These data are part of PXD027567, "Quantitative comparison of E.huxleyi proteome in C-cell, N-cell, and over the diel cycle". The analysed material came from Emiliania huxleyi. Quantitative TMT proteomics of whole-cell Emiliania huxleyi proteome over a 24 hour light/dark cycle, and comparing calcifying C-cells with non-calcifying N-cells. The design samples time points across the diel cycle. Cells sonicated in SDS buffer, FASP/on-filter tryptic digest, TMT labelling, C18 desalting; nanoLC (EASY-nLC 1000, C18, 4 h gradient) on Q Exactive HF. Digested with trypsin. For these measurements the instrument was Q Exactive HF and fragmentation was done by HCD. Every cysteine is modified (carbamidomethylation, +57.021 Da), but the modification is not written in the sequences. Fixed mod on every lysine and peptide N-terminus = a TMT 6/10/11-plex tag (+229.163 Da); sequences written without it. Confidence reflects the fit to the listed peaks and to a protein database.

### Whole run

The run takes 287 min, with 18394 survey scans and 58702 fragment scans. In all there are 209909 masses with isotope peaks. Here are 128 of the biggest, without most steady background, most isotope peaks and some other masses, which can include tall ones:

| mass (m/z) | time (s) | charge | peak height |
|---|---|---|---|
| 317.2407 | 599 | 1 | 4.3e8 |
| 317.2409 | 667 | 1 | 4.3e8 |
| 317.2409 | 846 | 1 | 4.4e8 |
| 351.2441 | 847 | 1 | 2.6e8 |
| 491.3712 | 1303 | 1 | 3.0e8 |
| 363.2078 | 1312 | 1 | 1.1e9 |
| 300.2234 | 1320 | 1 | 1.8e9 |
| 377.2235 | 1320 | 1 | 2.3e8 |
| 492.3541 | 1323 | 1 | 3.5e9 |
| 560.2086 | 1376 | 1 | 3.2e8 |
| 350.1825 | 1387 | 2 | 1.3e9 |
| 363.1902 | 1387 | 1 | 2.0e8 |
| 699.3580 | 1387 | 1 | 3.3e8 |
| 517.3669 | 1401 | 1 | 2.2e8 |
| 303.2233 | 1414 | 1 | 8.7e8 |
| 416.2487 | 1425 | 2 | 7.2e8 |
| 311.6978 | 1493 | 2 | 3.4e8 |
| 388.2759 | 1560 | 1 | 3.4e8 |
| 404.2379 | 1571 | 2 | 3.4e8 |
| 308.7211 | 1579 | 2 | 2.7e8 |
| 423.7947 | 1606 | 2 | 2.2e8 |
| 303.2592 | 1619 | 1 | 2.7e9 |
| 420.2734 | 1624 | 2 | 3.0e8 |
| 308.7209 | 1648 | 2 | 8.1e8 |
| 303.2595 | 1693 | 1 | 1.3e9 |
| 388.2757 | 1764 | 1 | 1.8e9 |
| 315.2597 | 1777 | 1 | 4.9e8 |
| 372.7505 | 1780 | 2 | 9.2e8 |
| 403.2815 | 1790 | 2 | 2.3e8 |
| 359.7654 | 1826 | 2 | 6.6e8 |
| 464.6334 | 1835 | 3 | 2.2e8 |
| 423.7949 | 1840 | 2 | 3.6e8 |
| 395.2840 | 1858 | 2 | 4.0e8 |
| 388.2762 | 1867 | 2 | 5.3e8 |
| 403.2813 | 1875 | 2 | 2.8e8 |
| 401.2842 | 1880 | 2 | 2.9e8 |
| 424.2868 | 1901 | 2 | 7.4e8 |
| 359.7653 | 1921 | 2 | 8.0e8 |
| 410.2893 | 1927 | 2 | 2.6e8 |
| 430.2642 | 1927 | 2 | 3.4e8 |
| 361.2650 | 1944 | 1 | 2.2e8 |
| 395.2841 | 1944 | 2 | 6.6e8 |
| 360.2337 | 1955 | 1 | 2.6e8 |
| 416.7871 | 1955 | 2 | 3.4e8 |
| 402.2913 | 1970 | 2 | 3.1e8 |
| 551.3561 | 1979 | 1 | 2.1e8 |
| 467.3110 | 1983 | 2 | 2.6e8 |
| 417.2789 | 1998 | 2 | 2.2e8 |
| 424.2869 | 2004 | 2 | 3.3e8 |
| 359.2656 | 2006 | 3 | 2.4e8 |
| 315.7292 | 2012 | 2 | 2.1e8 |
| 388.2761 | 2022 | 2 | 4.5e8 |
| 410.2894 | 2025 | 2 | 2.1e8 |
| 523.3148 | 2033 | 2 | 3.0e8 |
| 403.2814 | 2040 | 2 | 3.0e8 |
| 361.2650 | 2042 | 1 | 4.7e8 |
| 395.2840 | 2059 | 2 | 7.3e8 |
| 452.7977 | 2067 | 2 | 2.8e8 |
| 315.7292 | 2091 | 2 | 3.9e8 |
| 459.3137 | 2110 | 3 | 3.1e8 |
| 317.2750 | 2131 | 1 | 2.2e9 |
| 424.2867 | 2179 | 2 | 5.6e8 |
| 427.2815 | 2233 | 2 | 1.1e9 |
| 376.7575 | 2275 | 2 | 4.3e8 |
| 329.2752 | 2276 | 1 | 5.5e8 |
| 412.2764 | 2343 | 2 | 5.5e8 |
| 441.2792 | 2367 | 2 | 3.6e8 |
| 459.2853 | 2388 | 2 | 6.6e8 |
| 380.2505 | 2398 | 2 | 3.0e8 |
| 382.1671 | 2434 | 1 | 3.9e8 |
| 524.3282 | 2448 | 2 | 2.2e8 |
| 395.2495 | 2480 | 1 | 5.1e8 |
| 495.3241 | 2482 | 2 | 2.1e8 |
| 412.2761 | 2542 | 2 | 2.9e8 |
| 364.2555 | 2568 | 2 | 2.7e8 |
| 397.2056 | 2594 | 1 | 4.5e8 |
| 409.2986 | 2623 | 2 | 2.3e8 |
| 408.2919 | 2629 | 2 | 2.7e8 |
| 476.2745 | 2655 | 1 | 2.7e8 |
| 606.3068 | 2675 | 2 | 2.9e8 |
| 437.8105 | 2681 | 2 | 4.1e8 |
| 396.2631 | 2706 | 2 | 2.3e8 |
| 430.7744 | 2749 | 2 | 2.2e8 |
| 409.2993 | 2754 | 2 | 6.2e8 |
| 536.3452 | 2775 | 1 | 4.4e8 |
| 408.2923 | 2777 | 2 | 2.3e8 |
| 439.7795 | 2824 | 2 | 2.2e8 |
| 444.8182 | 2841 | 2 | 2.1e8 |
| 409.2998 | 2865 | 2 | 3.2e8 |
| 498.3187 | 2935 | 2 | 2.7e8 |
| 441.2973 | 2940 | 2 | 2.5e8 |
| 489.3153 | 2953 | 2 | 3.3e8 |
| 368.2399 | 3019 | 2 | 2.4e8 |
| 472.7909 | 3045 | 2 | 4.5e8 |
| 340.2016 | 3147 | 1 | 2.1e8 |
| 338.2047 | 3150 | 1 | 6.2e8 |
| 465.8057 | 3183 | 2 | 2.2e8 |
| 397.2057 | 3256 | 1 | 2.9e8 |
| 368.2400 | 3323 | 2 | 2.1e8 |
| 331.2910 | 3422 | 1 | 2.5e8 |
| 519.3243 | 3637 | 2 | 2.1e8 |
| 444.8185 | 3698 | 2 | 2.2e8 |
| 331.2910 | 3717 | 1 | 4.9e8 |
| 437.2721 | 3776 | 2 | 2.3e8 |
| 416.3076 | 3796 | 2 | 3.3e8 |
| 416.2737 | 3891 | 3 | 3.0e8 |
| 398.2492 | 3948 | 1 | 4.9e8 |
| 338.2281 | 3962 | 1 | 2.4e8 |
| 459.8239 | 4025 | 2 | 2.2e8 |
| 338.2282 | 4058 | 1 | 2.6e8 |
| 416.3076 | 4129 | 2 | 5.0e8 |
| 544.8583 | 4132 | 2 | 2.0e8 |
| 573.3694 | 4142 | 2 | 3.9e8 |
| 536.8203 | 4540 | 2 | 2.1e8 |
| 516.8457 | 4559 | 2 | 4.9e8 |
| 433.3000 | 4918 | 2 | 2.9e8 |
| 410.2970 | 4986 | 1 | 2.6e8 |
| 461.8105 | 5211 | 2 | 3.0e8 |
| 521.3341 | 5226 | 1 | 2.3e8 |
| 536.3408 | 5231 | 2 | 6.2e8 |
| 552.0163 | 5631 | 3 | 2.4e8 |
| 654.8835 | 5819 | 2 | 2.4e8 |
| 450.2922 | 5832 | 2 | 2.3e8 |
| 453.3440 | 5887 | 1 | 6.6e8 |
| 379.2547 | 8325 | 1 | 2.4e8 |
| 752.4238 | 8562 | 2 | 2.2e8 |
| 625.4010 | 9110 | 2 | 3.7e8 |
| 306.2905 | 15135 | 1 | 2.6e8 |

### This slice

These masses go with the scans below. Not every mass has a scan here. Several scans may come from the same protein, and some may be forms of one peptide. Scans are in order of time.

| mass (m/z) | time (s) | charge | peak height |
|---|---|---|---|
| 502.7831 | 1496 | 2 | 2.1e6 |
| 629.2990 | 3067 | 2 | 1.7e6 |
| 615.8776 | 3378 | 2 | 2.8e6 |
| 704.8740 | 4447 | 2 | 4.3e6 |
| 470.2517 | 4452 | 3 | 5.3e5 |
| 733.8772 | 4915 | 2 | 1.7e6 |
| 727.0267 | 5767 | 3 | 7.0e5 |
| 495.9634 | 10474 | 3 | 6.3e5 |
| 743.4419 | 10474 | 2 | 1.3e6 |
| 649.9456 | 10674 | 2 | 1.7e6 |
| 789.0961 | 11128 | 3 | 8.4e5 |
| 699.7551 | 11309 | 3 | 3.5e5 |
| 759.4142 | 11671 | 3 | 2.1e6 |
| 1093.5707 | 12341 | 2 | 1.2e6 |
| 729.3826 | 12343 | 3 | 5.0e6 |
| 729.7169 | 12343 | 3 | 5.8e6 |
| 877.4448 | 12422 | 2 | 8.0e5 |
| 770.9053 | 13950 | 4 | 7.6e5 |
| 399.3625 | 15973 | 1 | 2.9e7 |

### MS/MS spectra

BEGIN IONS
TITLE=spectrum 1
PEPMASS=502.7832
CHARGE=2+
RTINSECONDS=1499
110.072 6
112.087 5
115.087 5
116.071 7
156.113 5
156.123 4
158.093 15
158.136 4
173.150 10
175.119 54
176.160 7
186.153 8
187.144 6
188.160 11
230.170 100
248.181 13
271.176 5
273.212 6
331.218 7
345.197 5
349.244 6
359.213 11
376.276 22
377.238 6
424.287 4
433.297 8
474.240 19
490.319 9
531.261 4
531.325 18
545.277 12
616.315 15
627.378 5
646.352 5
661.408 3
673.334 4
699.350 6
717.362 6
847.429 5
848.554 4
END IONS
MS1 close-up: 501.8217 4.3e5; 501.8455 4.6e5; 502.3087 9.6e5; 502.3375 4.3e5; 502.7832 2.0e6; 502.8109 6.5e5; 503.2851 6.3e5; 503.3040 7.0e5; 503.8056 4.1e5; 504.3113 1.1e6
Hits:
* EDAATIR 0.90
Source protein: Superoxide dismutase (EMIHUDRAFT_445015, R1C8U1)
Peak assignments:
ion	m/z
Imm-R-NH3	112.087
y1-NH3	158.093
y1	175.119
cleaved tag	230.170
y2-NH3	271.176
a1	331.218
b1	359.213
b2	474.240
y5	531.325
b3	545.277
b4	616.315
y6	646.352
b5-H2O	699.350
b5	717.362

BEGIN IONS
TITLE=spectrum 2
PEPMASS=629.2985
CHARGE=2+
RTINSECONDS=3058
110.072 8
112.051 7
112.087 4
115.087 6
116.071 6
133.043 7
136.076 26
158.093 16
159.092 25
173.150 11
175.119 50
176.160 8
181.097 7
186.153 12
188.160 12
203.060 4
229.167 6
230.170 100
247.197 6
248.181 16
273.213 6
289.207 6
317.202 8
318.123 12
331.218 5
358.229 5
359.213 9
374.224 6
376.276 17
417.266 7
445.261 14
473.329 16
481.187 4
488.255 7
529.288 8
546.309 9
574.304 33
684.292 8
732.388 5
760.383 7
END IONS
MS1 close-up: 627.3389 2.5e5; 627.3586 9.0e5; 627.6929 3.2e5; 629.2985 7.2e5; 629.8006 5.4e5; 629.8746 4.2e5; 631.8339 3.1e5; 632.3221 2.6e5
Hits:
* SGAEWYCR 0.99
Source protein: Eukaryotic translation initiation factor 4E (EHUX00137_LOCUS47540, A0A7S3X7G3)
Peak assignments:
ion	m/z
Imm-R-NH3	112.087
Imm-C(cam)	133.043
Imm-Y	136.076
y1-NH3	158.093
Imm-W	159.092
y1	175.119
cleaved tag	230.170
a1	289.207
b1	317.202
y2-NH3	318.123
b2	374.224
a3	417.266
b3	445.261
y3-NH3	481.187
a4	546.309
b4	574.304
y4	684.292
a5	732.388
b5	760.383

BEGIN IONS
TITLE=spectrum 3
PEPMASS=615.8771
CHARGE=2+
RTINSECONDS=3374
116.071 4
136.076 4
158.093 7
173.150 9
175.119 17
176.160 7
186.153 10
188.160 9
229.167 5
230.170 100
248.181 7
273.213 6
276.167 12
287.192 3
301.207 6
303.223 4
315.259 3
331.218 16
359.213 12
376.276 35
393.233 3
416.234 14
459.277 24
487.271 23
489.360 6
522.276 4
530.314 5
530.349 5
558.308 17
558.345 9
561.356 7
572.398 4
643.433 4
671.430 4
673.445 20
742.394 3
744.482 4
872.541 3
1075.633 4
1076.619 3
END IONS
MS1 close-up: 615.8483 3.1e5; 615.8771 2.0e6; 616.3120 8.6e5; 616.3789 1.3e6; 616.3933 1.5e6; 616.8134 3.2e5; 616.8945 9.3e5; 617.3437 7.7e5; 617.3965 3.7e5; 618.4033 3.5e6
Hits:
* EGAAPSLK 0.90
Source protein: Uncharacterized protein (EMIHUDRAFT_114826, R1EJW0)
Peak assignments:
ion	m/z
cleaved tag	230.170
a1	331.218
b1	359.213
y1	376.276
b2	416.234
a3	459.277
b3	487.271
y2	489.360
a4	530.314
b4	558.308
y4	673.445
b6	742.394
y5	744.482
y7	872.541

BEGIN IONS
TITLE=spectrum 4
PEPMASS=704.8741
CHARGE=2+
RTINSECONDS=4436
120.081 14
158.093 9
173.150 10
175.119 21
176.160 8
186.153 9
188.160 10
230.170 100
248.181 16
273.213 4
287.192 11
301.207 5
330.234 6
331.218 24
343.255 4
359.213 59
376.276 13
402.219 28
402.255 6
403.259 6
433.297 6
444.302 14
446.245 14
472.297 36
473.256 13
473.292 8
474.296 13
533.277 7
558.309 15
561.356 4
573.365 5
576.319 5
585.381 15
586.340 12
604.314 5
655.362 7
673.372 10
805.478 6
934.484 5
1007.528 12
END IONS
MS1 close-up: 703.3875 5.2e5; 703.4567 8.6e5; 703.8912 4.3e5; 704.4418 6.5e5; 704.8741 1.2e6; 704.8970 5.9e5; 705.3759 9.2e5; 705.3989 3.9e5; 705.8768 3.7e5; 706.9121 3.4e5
Hits:
* GDALSFNQATR 0.99
Source protein: Superoxide dismutase (EMIHUDRAFT_445015, R1C8U1)
Peak assignments:
ion	m/z
Imm-F	120.081
y1-NH3	158.093
y1	175.119
cleaved tag	230.170
b1	287.192
b2	402.219
b3	473.256
b4	586.340
b5-H2O	655.362
b5	673.372
b7	934.484
y9	1007.528

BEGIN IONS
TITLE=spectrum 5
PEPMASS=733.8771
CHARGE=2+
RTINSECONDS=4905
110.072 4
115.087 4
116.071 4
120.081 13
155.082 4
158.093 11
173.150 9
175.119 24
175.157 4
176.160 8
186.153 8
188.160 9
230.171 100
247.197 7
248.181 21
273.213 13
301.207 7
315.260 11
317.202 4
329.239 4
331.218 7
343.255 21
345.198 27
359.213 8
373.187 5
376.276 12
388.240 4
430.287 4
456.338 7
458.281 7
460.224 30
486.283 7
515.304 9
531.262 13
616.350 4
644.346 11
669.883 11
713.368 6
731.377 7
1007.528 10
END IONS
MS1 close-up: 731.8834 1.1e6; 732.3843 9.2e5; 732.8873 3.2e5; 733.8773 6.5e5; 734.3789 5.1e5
Hits:
* DDALSFNQATR 0.99
Source protein: a variant or close relative of Superoxide dismutase (EMIHUDRAFT_445015, R1C8U1)
Peak assignments:
ion	m/z
Imm-F	120.081
y1-NH3	158.093
y1	175.119
cleaved tag	230.171
a1	317.202
b1	345.198
b2	460.224
b3	531.262
a4	616.350
b4	644.346
b5-H2O	713.368
b5	731.377
y9	1007.528

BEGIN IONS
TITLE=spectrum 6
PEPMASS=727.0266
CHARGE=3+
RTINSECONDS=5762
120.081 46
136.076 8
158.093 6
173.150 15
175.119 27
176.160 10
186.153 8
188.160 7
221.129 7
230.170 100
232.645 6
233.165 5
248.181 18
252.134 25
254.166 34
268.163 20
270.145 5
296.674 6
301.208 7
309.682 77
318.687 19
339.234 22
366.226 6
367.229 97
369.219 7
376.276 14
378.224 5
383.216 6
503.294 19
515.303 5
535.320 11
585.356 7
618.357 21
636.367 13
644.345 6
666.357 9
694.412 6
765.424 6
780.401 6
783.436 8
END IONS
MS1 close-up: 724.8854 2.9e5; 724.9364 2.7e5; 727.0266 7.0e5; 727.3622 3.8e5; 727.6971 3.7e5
Hits:
* HPATFIGSDDENYGGTIR 0.99
Source protein: Uncharacterized protein (EMIHUDRAFT_423339, R1DMG8)
Peak assignments:
ion	m/z
Imm-F	120.081
Imm-Y	136.076
y1-NH3	158.093
y1	175.119
cleaved tag	230.170
b2++	232.645
int. PAT-H2O	252.134
b3++	268.163
int. PAT	270.145
b4-H2O++	309.682
b4++	318.687
a1	339.234
b1	367.229
b5-H2O++	383.216
y5	503.294
b3	535.320
b4-H2O	618.357
b4	636.367
y6	666.357
b5-H2O	765.424
y7	780.401
b5	783.436

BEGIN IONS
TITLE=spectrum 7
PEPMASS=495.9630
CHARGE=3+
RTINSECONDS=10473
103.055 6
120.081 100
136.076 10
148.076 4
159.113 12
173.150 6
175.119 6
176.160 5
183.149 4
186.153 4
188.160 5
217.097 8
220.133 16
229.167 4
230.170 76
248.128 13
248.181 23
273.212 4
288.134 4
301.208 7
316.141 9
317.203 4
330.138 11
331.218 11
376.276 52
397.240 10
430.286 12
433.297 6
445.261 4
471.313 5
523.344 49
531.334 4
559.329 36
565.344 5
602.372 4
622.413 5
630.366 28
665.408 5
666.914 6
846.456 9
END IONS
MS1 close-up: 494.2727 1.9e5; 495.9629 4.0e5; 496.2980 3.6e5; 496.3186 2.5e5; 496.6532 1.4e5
Hits:
* TVEAFSVFK 0.99
Source protein: Eukaryotic translation initiation factor 4E (EHUX00137_LOCUS47540, A0A7S3X7G3)
Peak assignments:
ion	m/z
Imm-F	120.081
cleaved tag	230.170
b1	331.218
y1	376.276
b2	430.286
y2	523.344
a3	531.334
b3	559.329
a4	602.372
y3	622.413
b4	630.366
b6-H2O	846.456

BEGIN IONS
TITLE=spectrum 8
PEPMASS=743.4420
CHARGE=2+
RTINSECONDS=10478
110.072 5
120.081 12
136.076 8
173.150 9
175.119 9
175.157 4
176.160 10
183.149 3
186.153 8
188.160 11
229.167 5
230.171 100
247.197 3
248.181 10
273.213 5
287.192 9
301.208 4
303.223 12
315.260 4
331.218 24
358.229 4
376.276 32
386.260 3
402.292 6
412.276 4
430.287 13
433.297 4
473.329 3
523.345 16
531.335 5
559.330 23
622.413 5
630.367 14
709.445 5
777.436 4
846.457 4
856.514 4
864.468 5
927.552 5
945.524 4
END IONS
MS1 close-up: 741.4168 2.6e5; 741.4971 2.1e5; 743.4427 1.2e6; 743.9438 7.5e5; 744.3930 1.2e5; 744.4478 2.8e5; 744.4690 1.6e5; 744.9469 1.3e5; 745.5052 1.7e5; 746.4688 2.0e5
Same neutral mass as scan 7, at another charge and at about the same time. Recurring here: that scan's b1, b2, b3, b4, y1, y2 and y3.
Hits:
* TVEAFSVFK 0.99
Source protein: Eukaryotic translation initiation factor 4E (EHUX00137_LOCUS47540, A0A7S3X7G3)
Peak assignments:
ion	m/z
Imm-F	120.081
cleaved tag	230.171
a1	303.223
b1	331.218
y1	376.276
a2	402.292
b2-H2O	412.276
b2	430.287
y2	523.345
a3	531.335
b3	559.330
y3	622.413
b4	630.367
y4	709.445
b5	777.436
b6-H2O	846.457
y5	856.514
b6	864.468
y6	927.552
b7-H2O	945.524

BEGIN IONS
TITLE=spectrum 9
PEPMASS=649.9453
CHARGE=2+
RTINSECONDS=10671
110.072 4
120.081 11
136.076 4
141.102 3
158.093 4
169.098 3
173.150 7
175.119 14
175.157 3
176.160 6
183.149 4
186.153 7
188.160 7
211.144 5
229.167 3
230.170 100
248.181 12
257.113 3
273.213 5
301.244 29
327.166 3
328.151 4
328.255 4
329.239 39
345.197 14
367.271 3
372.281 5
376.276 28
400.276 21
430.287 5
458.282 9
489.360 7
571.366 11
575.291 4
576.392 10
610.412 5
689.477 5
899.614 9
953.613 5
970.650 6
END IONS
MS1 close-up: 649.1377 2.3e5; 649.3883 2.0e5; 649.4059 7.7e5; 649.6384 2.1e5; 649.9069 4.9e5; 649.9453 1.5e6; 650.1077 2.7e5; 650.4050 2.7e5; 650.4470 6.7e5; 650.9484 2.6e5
Hits:
* VAPLLSLK 0.99
Source protein: Uncharacterized protein (EMIHUDRAFT_114826, R1EJW0)
Peak assignments:
ion	m/z
cleaved tag	230.170
a1	301.244
b1	329.239
a2	372.281
y1	376.276
b2	400.276
y2	489.360
y3	576.392
b4	610.412
y4	689.477
y6	899.614
y7	970.650

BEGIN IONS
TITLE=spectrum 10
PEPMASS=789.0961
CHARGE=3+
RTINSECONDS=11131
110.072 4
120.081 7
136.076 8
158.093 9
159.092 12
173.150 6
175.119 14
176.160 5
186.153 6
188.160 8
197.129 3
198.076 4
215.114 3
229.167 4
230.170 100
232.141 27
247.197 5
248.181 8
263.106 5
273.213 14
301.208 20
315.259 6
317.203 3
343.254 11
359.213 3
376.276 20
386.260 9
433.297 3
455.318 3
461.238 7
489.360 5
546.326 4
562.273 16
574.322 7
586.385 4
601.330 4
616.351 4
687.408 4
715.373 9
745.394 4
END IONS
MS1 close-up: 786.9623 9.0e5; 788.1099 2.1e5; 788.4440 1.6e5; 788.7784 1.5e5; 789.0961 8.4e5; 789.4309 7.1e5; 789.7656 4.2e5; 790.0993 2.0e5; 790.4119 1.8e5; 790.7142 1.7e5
Hits:
* AWNNIPKPSEIFYDGR 0.75
Source protein: Eukaryotic translation initiation factor 4E (EHUX00137_LOCUS47540, A0A7S3X7G3), if the peptide is right
Peak assignments:
ion	m/z
Imm-F	120.081
Imm-Y	136.076
y1-NH3	158.093
Imm-W	159.092
y1	175.119
y2-NH3	215.114
cleaved tag	230.170
y2	232.141
a1	273.213
b1	301.208
b3	601.330
b4	715.373

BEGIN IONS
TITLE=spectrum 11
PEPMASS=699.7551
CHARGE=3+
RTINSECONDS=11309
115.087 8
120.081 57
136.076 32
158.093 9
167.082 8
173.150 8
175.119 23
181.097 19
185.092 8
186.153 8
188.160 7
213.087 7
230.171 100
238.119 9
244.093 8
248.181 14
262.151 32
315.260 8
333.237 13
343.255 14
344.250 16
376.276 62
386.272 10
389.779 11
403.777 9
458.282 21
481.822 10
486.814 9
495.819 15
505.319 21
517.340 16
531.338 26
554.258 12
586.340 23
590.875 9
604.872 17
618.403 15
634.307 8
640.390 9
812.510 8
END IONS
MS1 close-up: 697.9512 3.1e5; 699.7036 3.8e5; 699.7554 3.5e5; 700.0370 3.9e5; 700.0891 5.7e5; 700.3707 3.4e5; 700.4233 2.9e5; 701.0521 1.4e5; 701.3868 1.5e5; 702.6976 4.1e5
Hits:
* RPPLLPSAFAAELEK 0.99
Source protein: Uncharacterized protein (EMIHUDRAFT_114826, R1EJW0)
Peak assignments:
ion	m/z
Imm-F	120.081
cleaved tag	230.171
y1	376.276
b1	386.272
b5++	403.777
b7-H2O++	486.814
b7++	495.819
y2	505.319
b8++	531.338
b9++	604.872
y3	618.403
b10++	640.390

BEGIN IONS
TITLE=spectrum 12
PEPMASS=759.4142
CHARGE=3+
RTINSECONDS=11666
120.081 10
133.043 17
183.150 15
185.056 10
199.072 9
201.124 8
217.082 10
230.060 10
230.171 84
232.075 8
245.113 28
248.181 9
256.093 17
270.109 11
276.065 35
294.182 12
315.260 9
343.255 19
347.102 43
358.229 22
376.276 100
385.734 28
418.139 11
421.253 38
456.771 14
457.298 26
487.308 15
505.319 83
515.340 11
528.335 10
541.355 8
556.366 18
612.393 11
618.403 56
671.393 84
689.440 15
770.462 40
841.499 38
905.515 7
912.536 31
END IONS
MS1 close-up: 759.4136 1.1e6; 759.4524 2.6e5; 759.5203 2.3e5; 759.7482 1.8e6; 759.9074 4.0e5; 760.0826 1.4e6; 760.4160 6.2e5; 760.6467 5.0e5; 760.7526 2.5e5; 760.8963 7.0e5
Hits:
* QVVDVAACDALDTAIEK 0.99
Source protein: Superoxide dismutase (EMIHUDRAFT_445015, R1C8U1)
Peak assignments:
ion	m/z
Imm-C(cam)	133.043
int. DT-H2O	199.072
int. DT	217.082
cleaved tag	230.171
int. AC	232.075
int. CD	276.065
int. ACD	347.102
b1	358.229
y1	376.276
int. AACD	418.139
b2	457.298
y2-H2O	487.308
y2	505.319
b3	556.366
y3	618.403
b4	671.393
y4	689.440
b5	770.462
b6	841.499
y6	905.515
b7	912.536

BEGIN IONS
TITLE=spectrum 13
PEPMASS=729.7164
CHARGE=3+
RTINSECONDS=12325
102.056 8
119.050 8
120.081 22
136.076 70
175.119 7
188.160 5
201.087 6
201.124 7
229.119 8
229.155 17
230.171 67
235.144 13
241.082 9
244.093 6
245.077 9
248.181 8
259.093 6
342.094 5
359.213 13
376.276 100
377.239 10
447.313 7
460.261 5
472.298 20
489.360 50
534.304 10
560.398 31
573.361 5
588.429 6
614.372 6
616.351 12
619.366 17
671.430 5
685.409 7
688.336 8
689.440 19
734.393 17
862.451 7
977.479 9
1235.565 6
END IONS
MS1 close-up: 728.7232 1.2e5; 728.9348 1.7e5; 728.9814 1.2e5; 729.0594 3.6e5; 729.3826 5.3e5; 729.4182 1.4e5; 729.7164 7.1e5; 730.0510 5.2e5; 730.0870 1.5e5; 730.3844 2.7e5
Hits:
* ELFDQDEEYVEALK as its M+1 isotope 0.99
Source protein: Superoxide dismutase (EMIHUDRAFT_445015, R1C8U1)
Peak assignments:
ion	m/z
Imm-E	102.056
Imm-F	120.081
Imm-Y	136.076
int. EA	201.087
int. VE-CO	201.124
int. VE	229.119
cleaved tag	230.171
int. EE-H2O	241.082
int. DQ	244.093
int. DE	245.077
int. EE	259.093
b1	359.213
y1	376.276
b2	472.298
y2	489.360
y3	560.398
b3	619.366
y4-H2O	671.430
y4	689.440
b4	734.393
b5	862.451
b6	977.479
b8	1235.565

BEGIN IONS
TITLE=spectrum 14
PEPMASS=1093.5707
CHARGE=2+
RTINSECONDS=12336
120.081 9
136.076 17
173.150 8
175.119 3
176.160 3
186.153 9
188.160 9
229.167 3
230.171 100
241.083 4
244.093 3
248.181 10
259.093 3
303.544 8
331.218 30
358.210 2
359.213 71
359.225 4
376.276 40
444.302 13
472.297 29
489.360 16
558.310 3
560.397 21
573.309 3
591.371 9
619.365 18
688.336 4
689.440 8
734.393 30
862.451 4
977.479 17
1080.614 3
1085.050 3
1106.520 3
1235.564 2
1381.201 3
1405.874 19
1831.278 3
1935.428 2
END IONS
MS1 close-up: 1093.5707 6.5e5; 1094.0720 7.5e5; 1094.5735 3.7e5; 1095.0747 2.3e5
Hits:
* ELFDQDEEYVEALK 0.99
Source protein: Superoxide dismutase (EMIHUDRAFT_445015, R1C8U1)
Peak assignments:
ion	m/z
Imm-F	120.081
Imm-Y	136.076
cleaved tag	230.171
int. EE-H2O	241.083
int. DQ	244.093
int. EE	259.093
a1	331.218
b1	359.213
y1	376.276
a2	444.302
b2	472.297
y2	489.360
y3	560.397
a3	591.371
b3	619.365
y4	689.440
b4	734.393
b5	862.451
b6	977.479
y7	1080.614
parent-NH3++	1085.050
b7	1106.520
b8	1235.564

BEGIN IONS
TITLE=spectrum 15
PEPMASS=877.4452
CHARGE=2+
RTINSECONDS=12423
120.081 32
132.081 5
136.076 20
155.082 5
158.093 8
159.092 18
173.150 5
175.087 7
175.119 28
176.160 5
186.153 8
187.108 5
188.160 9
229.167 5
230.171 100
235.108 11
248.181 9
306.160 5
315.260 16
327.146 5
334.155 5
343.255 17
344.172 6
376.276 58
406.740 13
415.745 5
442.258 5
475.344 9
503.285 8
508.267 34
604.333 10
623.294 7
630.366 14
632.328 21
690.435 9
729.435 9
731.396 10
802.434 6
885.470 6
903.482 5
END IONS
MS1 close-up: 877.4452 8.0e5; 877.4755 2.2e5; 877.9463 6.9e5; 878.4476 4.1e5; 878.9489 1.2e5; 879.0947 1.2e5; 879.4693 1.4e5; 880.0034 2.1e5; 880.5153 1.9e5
Hits:
* LCEVATVEDFWR 0.99
Source protein: Eukaryotic translation initiation factor 4E (EHUX00137_LOCUS47540, A0A7S3X7G3)
Peak assignments:
ion	m/z
Imm-F	120.081
y1-NH3	158.093
Imm-W	159.092
y1	175.119
cleaved tag	230.171
int. FW-CO	306.160
a1	315.260
int. FW	334.155
b1	343.255
y2-NH3	344.172
b2	503.285
y3	508.267
a3	604.333
y4	623.294
b3	632.328
b4	731.396
b5	802.434
b6-H2O	885.470
b6	903.482

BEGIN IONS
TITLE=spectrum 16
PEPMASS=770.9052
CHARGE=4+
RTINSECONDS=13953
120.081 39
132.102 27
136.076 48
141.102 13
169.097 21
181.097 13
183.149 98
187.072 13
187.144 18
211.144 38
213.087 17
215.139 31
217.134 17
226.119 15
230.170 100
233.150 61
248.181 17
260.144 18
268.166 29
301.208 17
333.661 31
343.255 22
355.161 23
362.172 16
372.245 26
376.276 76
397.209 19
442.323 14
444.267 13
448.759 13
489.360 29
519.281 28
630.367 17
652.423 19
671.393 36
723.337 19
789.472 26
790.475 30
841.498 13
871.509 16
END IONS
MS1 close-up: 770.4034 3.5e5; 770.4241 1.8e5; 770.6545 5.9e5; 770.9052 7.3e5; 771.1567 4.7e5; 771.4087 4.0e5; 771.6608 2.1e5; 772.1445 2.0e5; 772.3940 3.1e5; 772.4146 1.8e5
Hits:
* QVVDVAACDALDTAIENVAPM(ox)YLK 0.85
Source protein: a variant or close relative of Superoxide dismutase (EMIHUDRAFT_445015, R1C8U1)
Peak assignments:
ion	m/z
Imm-Y	136.076
cleaved tag	230.170
int. VAP	268.166
y1	376.276
y5++	448.759
y2	489.360
y3	652.423
b4	671.393
b6	841.498

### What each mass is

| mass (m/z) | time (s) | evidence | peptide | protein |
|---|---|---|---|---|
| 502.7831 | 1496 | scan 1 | EDAATIR | Superoxide dismutase (R1C8U1) |
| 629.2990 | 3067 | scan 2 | SGAEWYCR | Eukaryotic translation initiation factor 4E (A0A7S3X7G3) |
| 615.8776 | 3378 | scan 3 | EGAAPSLK | Uncharacterized protein (R1EJW0) |
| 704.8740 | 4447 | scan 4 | GDALSFNQATR | Superoxide dismutase (R1C8U1) |
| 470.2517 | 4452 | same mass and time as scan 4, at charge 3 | GDALSFNQATR | Superoxide dismutase (R1C8U1) |
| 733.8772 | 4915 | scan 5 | DDALSFNQATR | a variant or close relative of Superoxide dismutase (R1C8U1) |
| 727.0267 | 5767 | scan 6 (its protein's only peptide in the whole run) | HPATFIGSDDENYGGTIR | Uncharacterized protein (R1DMG8) (rests on one peptide) |
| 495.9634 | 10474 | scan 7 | TVEAFSVFK | Eukaryotic translation initiation factor 4E (A0A7S3X7G3) |
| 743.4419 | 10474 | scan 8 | TVEAFSVFK | Eukaryotic translation initiation factor 4E (A0A7S3X7G3) |
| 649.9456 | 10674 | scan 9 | VAPLLSLK | Uncharacterized protein (R1EJW0) |
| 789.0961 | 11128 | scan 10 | AWNNIPKPSEIFYDGR (uncertain) | Eukaryotic translation initiation factor 4E (A0A7S3X7G3), if the peptide is right |
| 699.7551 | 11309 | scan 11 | RPPLLPSAFAAELEK | Uncharacterized protein (R1EJW0) |
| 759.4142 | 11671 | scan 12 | QVVDVAACDALDTAIEK | Superoxide dismutase (R1C8U1) |
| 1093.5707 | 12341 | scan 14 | ELFDQDEEYVEALK | Superoxide dismutase (R1C8U1) |
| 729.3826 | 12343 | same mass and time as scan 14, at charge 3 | ELFDQDEEYVEALK | Superoxide dismutase (R1C8U1) |
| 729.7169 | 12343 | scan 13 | ELFDQDEEYVEALK as its M+1 isotope | Superoxide dismutase (R1C8U1) |
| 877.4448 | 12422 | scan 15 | LCEVATVEDFWR | Eukaryotic translation initiation factor 4E (A0A7S3X7G3) |
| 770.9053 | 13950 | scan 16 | QVVDVAACDALDTAIENVAPM(ox)YLK | a variant or close relative of Superoxide dismutase (R1C8U1) |
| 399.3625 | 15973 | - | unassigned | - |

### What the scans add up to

- Scans 1, 4, 5, 12, 13, 14 and 16: 6 peptides of Superoxide dismutase (EMIHUDRAFT_445015, R1C8U1) or of its close relatives.
- Scans 2, 7, 8 and 15: 3 peptides of Eukaryotic translation initiation factor 4E (EHUX00137_LOCUS47540, A0A7S3X7G3). These scans cover residues 47-58, 83-91 and 105-112 of its 197 residues. Scan 10 may belong here too.
- Scans 3, 9 and 11: 3 peptides of Uncharacterized protein (EMIHUDRAFT_114826, R1EJW0). These scans cover residues 284-298, 441-448 and 542-549 of its 711 residues.